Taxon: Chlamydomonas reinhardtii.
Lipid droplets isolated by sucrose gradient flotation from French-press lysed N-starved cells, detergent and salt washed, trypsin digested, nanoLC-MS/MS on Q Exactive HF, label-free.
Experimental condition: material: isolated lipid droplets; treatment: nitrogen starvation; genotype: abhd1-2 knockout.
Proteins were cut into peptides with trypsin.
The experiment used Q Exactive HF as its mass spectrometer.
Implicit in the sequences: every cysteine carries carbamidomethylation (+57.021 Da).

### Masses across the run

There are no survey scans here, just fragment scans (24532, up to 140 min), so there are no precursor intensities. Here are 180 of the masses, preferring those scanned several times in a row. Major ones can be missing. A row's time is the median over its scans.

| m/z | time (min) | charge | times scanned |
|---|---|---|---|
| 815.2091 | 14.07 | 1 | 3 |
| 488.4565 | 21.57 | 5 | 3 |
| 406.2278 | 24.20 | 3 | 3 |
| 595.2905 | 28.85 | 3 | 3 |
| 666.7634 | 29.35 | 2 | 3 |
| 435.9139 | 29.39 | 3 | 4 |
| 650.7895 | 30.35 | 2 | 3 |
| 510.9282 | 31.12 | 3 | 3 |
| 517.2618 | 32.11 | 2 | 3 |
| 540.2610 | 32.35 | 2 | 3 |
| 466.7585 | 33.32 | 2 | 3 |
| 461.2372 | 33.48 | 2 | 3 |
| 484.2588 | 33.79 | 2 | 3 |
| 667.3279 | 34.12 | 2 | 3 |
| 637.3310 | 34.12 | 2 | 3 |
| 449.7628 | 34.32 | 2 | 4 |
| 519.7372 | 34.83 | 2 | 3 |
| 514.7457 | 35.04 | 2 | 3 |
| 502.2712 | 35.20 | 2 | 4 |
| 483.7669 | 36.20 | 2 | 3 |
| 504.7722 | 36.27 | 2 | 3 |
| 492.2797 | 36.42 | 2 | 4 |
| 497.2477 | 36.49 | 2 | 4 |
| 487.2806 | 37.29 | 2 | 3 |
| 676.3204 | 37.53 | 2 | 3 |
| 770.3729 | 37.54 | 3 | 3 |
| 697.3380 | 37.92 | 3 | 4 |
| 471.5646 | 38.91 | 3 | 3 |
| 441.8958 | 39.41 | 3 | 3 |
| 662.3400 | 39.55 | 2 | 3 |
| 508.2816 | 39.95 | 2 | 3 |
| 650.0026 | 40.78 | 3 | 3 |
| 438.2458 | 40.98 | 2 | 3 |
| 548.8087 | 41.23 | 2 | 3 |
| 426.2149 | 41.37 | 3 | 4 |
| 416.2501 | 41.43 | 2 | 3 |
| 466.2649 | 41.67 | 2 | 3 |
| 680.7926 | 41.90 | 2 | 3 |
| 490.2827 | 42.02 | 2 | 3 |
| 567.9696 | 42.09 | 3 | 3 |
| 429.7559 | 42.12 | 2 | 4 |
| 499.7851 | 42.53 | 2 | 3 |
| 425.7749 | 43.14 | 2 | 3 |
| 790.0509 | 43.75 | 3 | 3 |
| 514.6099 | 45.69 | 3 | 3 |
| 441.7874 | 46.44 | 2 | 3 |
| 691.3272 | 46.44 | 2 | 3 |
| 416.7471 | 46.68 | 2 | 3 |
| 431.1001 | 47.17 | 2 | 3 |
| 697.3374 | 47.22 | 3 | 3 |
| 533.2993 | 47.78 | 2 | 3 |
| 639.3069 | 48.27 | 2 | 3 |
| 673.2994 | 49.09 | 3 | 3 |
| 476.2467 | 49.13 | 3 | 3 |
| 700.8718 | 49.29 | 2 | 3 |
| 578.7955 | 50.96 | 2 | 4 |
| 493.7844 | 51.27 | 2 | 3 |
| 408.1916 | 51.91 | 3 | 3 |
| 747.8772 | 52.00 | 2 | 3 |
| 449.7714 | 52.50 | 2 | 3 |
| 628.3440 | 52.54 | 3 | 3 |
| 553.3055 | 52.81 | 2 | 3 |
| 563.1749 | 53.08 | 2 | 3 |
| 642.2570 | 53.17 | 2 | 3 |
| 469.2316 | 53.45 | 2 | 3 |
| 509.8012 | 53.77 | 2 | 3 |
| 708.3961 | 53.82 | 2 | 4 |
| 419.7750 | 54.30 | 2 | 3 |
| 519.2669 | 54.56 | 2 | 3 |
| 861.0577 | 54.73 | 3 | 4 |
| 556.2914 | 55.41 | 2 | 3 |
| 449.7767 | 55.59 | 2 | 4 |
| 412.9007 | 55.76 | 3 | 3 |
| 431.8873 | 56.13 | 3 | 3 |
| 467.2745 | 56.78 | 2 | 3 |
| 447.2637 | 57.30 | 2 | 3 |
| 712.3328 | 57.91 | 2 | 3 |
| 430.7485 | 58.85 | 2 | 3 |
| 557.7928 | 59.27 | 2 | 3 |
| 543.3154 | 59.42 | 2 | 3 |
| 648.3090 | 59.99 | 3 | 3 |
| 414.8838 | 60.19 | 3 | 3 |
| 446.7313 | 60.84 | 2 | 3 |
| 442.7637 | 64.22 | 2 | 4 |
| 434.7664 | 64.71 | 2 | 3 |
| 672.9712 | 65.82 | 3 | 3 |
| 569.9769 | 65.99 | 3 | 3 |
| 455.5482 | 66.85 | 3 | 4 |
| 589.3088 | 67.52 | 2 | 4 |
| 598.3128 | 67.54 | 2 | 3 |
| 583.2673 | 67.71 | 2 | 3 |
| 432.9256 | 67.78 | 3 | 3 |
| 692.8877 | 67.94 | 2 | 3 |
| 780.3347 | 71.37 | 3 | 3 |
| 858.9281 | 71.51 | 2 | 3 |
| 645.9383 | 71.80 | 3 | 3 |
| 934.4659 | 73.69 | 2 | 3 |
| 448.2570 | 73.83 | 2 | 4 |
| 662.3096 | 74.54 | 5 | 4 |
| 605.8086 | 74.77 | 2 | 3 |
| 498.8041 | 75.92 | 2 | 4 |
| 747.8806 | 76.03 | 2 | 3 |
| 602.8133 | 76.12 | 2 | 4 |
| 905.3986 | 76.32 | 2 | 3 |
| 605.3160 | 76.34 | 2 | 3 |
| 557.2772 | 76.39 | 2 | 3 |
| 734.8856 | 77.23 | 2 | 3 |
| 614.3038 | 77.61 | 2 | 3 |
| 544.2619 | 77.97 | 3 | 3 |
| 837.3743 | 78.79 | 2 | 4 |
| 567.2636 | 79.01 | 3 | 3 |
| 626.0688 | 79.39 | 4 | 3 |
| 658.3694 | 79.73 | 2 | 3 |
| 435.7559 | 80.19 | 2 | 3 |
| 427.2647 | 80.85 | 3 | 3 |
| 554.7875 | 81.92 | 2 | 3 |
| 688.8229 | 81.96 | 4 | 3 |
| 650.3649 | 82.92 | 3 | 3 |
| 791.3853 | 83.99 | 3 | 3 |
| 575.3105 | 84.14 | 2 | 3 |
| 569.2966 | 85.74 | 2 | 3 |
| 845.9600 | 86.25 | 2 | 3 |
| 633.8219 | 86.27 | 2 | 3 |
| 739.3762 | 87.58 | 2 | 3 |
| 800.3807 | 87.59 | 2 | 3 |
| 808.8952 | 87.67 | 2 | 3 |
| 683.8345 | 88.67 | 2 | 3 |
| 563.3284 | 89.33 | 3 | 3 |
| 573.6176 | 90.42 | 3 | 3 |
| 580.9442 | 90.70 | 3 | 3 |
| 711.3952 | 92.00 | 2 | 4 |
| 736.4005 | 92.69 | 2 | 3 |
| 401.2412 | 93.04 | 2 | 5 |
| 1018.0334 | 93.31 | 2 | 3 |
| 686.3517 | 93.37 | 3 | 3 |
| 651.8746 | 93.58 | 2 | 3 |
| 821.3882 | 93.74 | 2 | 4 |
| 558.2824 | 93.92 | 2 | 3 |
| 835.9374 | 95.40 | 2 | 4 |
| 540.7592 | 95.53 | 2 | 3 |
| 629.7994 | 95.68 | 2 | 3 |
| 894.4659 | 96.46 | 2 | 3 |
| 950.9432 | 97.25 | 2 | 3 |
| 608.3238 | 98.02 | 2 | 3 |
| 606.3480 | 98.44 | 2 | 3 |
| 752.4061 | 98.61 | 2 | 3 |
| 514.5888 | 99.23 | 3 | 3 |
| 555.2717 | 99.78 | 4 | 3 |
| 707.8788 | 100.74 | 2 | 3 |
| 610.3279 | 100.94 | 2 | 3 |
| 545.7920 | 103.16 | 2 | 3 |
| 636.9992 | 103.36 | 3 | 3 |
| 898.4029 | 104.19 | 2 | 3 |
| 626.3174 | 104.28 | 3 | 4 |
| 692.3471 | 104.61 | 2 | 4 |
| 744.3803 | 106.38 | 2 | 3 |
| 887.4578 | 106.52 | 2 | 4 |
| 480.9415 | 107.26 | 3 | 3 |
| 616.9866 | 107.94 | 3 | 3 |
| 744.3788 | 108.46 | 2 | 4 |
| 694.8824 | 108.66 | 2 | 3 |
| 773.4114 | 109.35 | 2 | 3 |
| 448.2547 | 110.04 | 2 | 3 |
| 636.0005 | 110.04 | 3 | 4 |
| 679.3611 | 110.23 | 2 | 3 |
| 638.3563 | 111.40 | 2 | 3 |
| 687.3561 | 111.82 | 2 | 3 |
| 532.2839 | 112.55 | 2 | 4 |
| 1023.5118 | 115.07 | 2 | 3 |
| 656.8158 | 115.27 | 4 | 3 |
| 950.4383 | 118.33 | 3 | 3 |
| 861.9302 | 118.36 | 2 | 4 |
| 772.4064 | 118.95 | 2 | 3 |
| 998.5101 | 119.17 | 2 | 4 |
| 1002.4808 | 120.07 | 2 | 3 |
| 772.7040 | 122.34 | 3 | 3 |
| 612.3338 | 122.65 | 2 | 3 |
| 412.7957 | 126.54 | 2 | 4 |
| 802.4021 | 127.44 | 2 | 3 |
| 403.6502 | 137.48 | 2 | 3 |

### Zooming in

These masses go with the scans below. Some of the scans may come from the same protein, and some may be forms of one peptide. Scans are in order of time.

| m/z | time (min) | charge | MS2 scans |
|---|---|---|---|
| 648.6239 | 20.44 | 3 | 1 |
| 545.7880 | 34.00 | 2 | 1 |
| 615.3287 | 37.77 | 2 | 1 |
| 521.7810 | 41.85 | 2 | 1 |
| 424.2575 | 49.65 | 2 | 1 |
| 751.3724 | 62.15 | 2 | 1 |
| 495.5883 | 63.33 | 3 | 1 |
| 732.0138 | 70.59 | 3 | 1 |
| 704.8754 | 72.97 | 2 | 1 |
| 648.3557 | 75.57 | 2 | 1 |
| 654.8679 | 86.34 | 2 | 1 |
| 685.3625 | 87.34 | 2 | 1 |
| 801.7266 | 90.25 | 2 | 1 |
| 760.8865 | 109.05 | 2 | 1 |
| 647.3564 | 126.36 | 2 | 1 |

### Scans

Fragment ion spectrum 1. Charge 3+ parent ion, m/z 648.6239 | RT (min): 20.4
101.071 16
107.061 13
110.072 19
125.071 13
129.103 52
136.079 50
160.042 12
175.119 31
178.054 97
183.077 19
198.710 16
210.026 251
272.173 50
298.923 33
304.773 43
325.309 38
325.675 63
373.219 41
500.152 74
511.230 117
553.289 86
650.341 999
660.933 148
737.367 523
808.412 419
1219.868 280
Best candidate: AGGGGTGAYGN[Deamidated]GSQASPSGHPR
ID confidence: highly likely
Not ruled out: AGGGGTGAYGNGSQ[Deamidated]ASPSGHPR, less likely
Matched peaks for the first candidate:
* 101.071 = a2+
* 110.072 = Imm-H
* 136.079 = Imm-Y
* 175.119 = y1+
* 272.173 = y2+
* 325.675 = y6++
* 511.230 = b8-H2O+
* 553.289 = y5+
* 650.341 = y6+
* 737.367 = y7+
* 808.412 = y8+

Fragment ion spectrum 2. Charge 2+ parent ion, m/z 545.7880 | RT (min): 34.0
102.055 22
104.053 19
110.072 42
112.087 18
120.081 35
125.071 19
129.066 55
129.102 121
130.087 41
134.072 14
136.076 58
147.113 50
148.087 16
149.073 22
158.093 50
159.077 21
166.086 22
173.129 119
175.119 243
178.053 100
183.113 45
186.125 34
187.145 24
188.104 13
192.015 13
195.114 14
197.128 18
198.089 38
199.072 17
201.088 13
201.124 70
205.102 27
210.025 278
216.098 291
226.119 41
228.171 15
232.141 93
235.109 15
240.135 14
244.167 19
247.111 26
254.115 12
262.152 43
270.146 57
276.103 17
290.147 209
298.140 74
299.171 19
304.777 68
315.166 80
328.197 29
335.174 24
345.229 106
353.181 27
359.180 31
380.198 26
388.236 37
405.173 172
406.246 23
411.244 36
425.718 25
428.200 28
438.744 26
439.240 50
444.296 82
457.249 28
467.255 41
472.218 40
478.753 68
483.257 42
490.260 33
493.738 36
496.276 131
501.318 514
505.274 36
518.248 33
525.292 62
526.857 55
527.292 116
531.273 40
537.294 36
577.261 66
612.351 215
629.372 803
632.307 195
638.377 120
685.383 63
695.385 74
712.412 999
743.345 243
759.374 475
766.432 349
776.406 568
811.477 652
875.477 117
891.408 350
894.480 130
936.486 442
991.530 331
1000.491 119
Best candidate: TNVM[Oxidation]QGVLGR
ID confidence: almost certain
Matched peaks:
* 104.053 = Imm-M
* 112.087 = Imm-R-NH3
* 158.093 = y1-NH3+
* 175.119 = y1+
* 188.104 = a2+
* 198.089 = b2-H2O+
* 199.072 = b2-NH3+
* 216.098 = b2+
* 232.141 = y2+
* 298.140 = b3-NH3+
* 315.166 = b3+
* 328.197 = y3-NH3+
* 345.229 = y3+
* 380.198 = y7-NH3++
* 444.296 = y4+
* 501.318 = y5+
* 612.351 = y6-NH3+
* 629.372 = y6+
* 712.412 = y7-CH4SO+
* 759.374 = y7-NH3+
* 776.406 = y7+
* 811.477 = y8-CH4SO+
* 875.477 = y8+

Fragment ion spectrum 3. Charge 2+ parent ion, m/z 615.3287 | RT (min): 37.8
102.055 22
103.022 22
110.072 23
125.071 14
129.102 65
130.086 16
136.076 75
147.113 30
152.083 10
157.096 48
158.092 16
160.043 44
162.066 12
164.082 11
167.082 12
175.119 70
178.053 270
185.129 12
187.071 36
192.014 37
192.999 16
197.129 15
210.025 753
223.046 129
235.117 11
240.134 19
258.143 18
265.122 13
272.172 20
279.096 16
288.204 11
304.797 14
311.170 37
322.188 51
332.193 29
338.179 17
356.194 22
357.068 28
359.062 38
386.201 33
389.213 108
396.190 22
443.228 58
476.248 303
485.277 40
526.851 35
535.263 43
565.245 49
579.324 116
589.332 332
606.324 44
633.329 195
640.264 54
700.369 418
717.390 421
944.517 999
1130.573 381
Best candidate: VGEGGIQLSGGQK
ID confidence: almost certain
Matched peaks:
* 102.055 = Imm-E
* 129.102 = a2+
* 130.086 = y1-NH3+
* 147.113 = y1+
* 157.096 = b2+
* 187.071 = internal-GE
* 258.143 = a3+
* 332.193 = y3+
* 356.194 = internal-GGIQ
* 386.201 = internal-QLSG
* 389.213 = y4+
* 476.248 = y5+
* 589.332 = y6+
* 606.324 = prec-H2O++
* 700.369 = y7-NH3+
* 717.390 = y7+
* 944.517 = y10+
* 1130.573 = y12+

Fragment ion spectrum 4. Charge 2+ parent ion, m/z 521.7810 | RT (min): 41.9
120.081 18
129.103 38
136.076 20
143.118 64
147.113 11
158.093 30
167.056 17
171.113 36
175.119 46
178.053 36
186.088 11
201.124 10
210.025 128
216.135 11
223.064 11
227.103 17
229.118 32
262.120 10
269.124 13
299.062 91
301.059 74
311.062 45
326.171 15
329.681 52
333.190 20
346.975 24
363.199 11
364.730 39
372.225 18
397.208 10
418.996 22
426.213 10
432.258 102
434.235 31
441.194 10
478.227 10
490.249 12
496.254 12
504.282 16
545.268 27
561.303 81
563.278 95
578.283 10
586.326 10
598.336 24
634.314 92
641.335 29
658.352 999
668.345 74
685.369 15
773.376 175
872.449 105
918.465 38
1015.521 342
Best candidate: GIVDPEVASR
ID confidence: almost certain
Matched peaks:
* 143.118 = a2+
* 158.093 = y1-NH3+
* 171.113 = b2+
* 175.119 = y1+
* 201.124 = internal-EV-CO
* 227.103 = internal-PE
* 229.118 = internal-EV
* 326.171 = internal-PEV
* 329.681 = y6++
* 333.190 = y3+
* 397.208 = internal-PEVA
* 432.258 = y4+
* 561.303 = y5+
* 658.352 = y6+
* 773.376 = y7+
* 872.449 = y8+

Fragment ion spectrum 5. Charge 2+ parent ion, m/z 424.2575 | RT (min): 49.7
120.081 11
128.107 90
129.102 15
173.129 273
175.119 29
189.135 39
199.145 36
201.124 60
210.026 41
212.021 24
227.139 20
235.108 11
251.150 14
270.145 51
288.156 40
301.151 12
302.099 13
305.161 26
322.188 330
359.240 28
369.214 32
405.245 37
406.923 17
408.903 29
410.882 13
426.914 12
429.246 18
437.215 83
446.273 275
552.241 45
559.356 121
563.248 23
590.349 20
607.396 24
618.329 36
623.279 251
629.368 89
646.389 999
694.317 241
Best candidate: LSSLLASR via the M+1 peak
ID confidence: highly likely
Matched peaks:
* 173.129 = a2+
* 175.119 = y1+
* 201.124 = b2+
* 270.145 = b3-H2O+
* 288.156 = b3+
* 429.246 = y4-NH3+
* 446.273 = y4+
* 559.356 = y5+
* 629.368 = y6-NH3+
* 646.389 = y6+

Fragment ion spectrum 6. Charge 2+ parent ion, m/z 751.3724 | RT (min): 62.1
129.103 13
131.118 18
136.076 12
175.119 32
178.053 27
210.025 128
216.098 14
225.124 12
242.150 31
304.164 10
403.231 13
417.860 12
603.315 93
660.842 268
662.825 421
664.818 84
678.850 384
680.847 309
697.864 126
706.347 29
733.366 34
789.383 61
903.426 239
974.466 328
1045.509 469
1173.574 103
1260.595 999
Best candidate: LQSQAANWAEVER
ID confidence: almost certain
Matched peaks:
* 175.119 = y1+
* 216.098 = internal-QS
* 225.124 = b2-NH3+
* 242.150 = b2+
* 304.164 = y2+
* 403.231 = y3+
* 603.315 = y5+
* 789.383 = y6+
* 903.426 = y7+
* 974.466 = y8+
* 1045.509 = y9+
* 1173.574 = y10+
* 1260.595 = y11+

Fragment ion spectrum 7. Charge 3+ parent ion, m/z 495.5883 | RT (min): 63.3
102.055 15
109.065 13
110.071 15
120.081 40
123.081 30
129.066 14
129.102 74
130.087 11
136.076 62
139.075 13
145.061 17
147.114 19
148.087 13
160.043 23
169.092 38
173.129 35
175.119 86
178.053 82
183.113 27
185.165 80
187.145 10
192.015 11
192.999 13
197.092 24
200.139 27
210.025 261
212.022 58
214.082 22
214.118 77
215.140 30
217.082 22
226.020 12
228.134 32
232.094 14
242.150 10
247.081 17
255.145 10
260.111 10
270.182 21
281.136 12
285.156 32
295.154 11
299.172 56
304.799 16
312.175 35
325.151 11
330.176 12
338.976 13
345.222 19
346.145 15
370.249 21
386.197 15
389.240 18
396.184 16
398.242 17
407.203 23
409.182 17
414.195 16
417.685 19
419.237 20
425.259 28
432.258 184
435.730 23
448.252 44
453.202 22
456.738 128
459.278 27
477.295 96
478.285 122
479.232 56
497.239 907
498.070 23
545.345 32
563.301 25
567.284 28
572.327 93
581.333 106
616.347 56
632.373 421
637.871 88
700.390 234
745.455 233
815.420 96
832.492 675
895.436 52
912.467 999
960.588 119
Best candidate: VLSGSEPDQFLHR
ID confidence: almost certain
Matched peaks:
* 102.055 = Imm-E
* 110.071 = Imm-H
* 120.081 = Imm-F
* 175.119 = y1+
* 185.165 = a2+
* 214.082 = internal-SGS-H2O
* 232.094 = internal-SGS
* 295.154 = y2-NH3+
* 312.175 = y2+
* 425.259 = y3+
* 456.738 = y7++
* 572.327 = y4+
* 700.390 = y5+
* 815.420 = y6+
* 895.436 = y7-NH3+
* 912.467 = y7+

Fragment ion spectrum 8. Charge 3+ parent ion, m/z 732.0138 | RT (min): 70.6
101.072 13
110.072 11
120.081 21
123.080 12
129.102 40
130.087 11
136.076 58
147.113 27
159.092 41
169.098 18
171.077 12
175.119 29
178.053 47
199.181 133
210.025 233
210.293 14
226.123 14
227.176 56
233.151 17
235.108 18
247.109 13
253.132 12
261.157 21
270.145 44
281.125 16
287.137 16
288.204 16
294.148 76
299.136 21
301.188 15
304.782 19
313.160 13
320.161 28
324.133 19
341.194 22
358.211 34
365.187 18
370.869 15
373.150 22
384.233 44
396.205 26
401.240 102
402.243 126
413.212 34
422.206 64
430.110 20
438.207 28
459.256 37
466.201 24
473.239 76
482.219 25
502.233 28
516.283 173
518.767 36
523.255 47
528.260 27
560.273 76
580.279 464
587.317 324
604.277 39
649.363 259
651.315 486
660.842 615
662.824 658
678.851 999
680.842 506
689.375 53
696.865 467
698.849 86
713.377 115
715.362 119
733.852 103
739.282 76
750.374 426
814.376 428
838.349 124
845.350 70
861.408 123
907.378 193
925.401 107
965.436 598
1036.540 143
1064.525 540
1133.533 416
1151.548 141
Best candidate: ILWADHGDGVSTQYAGTGAM[Oxidation]K
ID confidence: almost certain
Matched peaks:
* 101.072 = Imm-Q
* 110.072 = Imm-H
* 129.102 = y1-H2O+
* 130.087 = y1-NH3+
* 136.076 = Imm-Y
* 147.113 = y1+
* 159.092 = Imm-W
* 199.181 = a2+
* 227.176 = b2+
* 287.137 = internal-AGTG
* 294.148 = y2+
* 301.188 = y3-CH4SO+
* 324.133 = internal-ADH
* 358.211 = y4-CH4SO+
* 365.187 = y3+
* 373.150 = internal-WAD
* 422.206 = y4+
* 459.256 = y5-CH4SO+
* 523.255 = y5+
* 580.279 = y6+
* 587.317 = y7-CH4SO+
* 651.315 = y7+
* 750.374 = y8-CH4SO+
* 814.376 = y8+
* 925.401 = y9-NH3+
* 965.436 = b9+
* 1064.525 = b10+
* 1133.533 = b11-H2O+
* 1151.548 = b11+

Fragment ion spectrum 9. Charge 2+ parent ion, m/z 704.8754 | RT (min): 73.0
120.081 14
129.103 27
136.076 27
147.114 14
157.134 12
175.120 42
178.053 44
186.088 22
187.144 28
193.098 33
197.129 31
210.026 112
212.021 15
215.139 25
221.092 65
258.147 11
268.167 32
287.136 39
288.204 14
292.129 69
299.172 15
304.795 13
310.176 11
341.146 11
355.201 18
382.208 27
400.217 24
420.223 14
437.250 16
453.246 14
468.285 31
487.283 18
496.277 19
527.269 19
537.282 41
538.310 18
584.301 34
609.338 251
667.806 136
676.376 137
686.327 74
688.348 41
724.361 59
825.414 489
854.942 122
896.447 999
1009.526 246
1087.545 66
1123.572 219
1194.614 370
Best candidate: LTANLATDATYVR
ID confidence: almost certain
Matched peaks:
* 136.076 = Imm-Y
* 175.120 = y1+
* 186.088 = internal-AN
* 187.144 = a2+
* 197.129 = b2-H2O+
* 215.139 = b2+
* 268.167 = b3-H2O+
* 287.136 = internal-TAN
* 299.172 = internal-ANL
* 382.208 = b4-H2O+
* 400.217 = b4+
* 420.223 = y3-NH3+
* 437.250 = y3+
* 496.277 = b5-NH3+
* 609.338 = y5+
* 724.361 = y6+
* 825.414 = y7+
* 896.447 = y8+
* 1009.526 = y9+
* 1123.572 = y10+
* 1194.614 = y11+

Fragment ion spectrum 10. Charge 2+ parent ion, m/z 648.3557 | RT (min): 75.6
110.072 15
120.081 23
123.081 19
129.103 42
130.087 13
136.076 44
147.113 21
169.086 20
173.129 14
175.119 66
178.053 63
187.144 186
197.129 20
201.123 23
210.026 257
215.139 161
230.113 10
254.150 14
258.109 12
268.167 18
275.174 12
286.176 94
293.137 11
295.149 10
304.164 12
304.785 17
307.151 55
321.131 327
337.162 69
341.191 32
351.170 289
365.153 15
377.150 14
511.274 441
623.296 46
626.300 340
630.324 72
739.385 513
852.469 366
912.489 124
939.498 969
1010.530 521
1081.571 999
Best candidate: TLAASLLDAGAHR
ID confidence: almost certain
Matched peaks:
* 110.072 = Imm-H
* 173.129 = internal-SL-CO
* 175.119 = y1+
* 187.144 = a2+
* 197.129 = b2-H2O+
* 201.123 = internal-SL
* 215.139 = b2+
* 230.113 = internal-AAS
* 268.167 = b3-H2O+
* 286.176 = b3+
* 295.149 = y2-NH3+
* 337.162 = internal-AGAH
* 511.274 = y5+
* 626.300 = y6+
* 739.385 = y7+
* 852.469 = y8+
* 939.498 = y9+
* 1010.530 = y10+
* 1081.571 = y11+

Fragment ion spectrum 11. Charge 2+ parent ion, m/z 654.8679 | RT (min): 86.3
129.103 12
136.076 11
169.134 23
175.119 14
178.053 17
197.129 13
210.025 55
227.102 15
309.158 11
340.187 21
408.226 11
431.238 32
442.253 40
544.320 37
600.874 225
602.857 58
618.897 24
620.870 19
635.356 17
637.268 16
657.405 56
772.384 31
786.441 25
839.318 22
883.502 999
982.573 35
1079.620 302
Best candidate: GATPVPELLAGGAR
ID confidence: almost certain
Matched peaks:
* 169.134 = internal-PV-CO
* 175.119 = y1+
* 197.129 = internal-PV
* 227.102 = internal-PE
* 309.158 = b4-H2O+
* 340.187 = internal-PEL
* 408.226 = b5-H2O+
* 431.238 = y5+
* 442.253 = y9++
* 544.320 = y6+
* 657.405 = y7+
* 786.441 = y8+
* 883.502 = y9+
* 982.573 = y10+
* 1079.620 = y11+

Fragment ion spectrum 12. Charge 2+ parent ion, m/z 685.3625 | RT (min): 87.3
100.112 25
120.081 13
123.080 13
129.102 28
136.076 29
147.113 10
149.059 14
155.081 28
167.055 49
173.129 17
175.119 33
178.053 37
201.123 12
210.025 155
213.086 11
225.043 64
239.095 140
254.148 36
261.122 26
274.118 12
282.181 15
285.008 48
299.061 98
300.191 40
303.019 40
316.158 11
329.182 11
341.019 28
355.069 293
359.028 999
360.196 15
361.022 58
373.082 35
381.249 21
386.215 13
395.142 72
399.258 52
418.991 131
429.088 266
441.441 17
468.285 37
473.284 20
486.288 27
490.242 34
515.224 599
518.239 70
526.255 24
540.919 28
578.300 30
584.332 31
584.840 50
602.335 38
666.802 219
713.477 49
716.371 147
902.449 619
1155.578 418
Best candidate: ITPGVWNEIQGR
ID confidence: almost certain
Matched peaks:
* 175.119 = y1+
* 360.196 = y3+
* 468.285 = b5+
* 473.284 = y4+
* 578.300 = y10++
* 716.371 = y6+
* 902.449 = y7+

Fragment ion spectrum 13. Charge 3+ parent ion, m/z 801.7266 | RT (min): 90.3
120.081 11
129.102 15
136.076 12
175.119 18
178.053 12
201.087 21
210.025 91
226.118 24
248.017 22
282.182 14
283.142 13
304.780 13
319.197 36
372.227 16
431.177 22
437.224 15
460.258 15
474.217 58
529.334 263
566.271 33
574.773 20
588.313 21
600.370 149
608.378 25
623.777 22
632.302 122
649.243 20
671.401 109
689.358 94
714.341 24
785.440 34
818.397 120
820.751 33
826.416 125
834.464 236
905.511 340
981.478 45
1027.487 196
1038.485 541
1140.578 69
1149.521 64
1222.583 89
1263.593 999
Best candidate: AANAHTFISNLPQGYETQVGER
ID confidence: almost certain
Matched peaks:
* 120.081 = Imm-F
* 136.076 = Imm-Y
* 175.119 = y1+
* 226.118 = internal-PQ
* 283.142 = internal-PQG
* 460.258 = y4+
* 566.271 = b6+
* 574.773 = y10-H2O++
* 588.313 = y5+
* 623.777 = y11-NH3++
* 632.302 = y11++
* 689.358 = y6+
* 818.397 = y7+
* 826.416 = b8+
* 981.478 = y8+
* 1027.487 = b10+
* 1038.485 = y9+
* 1140.578 = b11+
* 1149.521 = y10-NH3+
* 1263.593 = y11+

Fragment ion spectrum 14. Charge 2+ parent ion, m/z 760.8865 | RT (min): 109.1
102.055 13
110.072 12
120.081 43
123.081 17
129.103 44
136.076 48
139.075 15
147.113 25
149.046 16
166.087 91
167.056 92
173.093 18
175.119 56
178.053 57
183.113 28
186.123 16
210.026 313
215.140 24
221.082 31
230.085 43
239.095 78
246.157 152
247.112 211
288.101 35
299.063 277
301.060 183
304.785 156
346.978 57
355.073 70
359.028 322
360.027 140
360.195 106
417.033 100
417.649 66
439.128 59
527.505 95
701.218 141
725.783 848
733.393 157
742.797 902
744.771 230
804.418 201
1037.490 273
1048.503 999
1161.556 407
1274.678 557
Best candidate: VM[Oxidation]LLDEATSALDAR
ID confidence: almost certain
Matched peaks:
* 102.055 = Imm-E
* 175.119 = y1+
* 183.113 = b2-CH4SO+
* 246.157 = y2+
* 247.112 = b2+
* 360.195 = b3+
* 733.393 = y7+
* 804.418 = y8+
* 1048.503 = y10+
* 1161.556 = y11+
* 1274.678 = y12+

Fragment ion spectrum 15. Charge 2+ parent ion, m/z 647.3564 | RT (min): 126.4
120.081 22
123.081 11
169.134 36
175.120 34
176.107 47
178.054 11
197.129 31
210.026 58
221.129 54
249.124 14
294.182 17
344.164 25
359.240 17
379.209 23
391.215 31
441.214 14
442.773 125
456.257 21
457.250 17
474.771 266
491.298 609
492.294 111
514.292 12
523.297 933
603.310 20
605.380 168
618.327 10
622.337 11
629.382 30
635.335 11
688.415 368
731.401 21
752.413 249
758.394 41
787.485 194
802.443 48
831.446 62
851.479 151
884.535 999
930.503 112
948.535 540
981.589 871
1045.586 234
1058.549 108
Best candidate: FTPPVM[Oxidation]LGFLR
ID confidence: almost certain
Matched peaks:
* 120.081 = Imm-F
* 169.134 = internal-PV-CO
* 175.120 = y1+
* 197.129 = internal-PV
* 221.129 = a2+
* 249.124 = b2+
* 294.182 = internal-PPV
* 344.164 = internal-PVM[Oxidation]
* 441.214 = internal-PPVM[Oxidation]
* 442.773 = y8-CH4SO++
* 457.250 = internal-PVM[Oxidation]L
* 474.771 = y8++
* 491.298 = y9-CH4SO++
* 492.294 = y4+
* 523.297 = y9++
* 605.380 = y5+
* 688.415 = y6-CH4SO+
* 752.413 = y6+
* 787.485 = y7-CH4SO+
* 851.479 = y7+
* 884.535 = y8-CH4SO+
* 948.535 = y8+
* 981.589 = y9-CH4SO+
* 1045.586 = y9+
Likely also present: LNDLEDALQQAKEDLAR, charge 3, m/z 648.00; its peaks: y3+ 359.240, y5+ 603.310, y6+ 731.401, y7+ 802.443, y8+ 930.503

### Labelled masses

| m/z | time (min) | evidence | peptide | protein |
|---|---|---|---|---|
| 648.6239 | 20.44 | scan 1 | AGGGGTGAYGN[Deamidated]GSQASPSGHPR | Uncharacterized protein (A0A2K3CV40) |
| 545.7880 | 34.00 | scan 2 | TNVM[Oxidation]QGVLGR | SAC domain-containing protein (A0A2K3DDN4) |
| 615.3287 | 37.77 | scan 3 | VGEGGIQLSGGQK | MDR-like ABC transporter (A0A2K3CQM8) |
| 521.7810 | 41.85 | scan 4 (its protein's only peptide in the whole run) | GIVDPEVASR | FAD/NAD(P)-binding domain-containing protein (A8JHH4) (rests on one peptide) |
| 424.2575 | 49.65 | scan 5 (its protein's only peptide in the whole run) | LSSLLASR via the M+1 peak | Uncharacterized protein (A0A2K3DC07) (rests on one peptide) |
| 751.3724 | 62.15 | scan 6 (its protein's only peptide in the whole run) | LQSQAANWAEVER | Uncharacterized protein (A0A2K3D896) (rests on one peptide) |
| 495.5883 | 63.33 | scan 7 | VLSGSEPDQFLHR | Uncharacterized protein (A0A2K3CV40) |
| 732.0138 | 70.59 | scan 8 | ILWADHGDGVSTQYAGTGAM[Oxidation]K | SAC domain-containing protein (A0A2K3DDN4) |
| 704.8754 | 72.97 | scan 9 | LTANLATDATYVR | MDR-like ABC transporter (A0A2K3CQM8) |
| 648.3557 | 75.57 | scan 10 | TLAASLLDAGAHR | SAC domain-containing protein (A0A2K3DDN4) |
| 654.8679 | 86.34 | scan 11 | GATPVPELLAGGAR | Uncharacterized protein (A0A2K3CV40) |
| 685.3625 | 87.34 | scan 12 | ITPGVWNEIQGR | Uncharacterized protein (A0A2K3CV40) |
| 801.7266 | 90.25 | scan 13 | AANAHTFISNLPQGYETQVGER | MDR-like ABC transporter (A0A2K3CQM8) |
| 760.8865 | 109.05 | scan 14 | VM[Oxidation]LLDEATSALDAR | MDR-like ABC transporter (A0A2K3CQM8) |
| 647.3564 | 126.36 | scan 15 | FTPPVM[Oxidation]LGFLR | SAC domain-containing protein (A0A2K3DDN4) |

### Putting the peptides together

- Scans 1, 7, 11 and 12: 4 peptides of Uncharacterized protein (CHLRE_16g680600v5, A0A2K3CV40). These scans cover residues 187-222, 237-249 and 724-735 of its 879 residues.
- Scans 2, 8, 10 and 15: 4 peptides of SAC domain-containing protein (CHLRE_09g388750v5, A0A2K3DDN4). These scans cover residues 179-202, 409-418 and 453-473 of its 640 residues.
- Scans 3, 9, 13 and 14: 4 peptides of MDR-like ABC transporter (CHLRE_17g725200v5, A0A2K3CQM8). These scans cover residues 546-567, 940-952, 1295-1307 and 1322-1335 of its 1419 residues.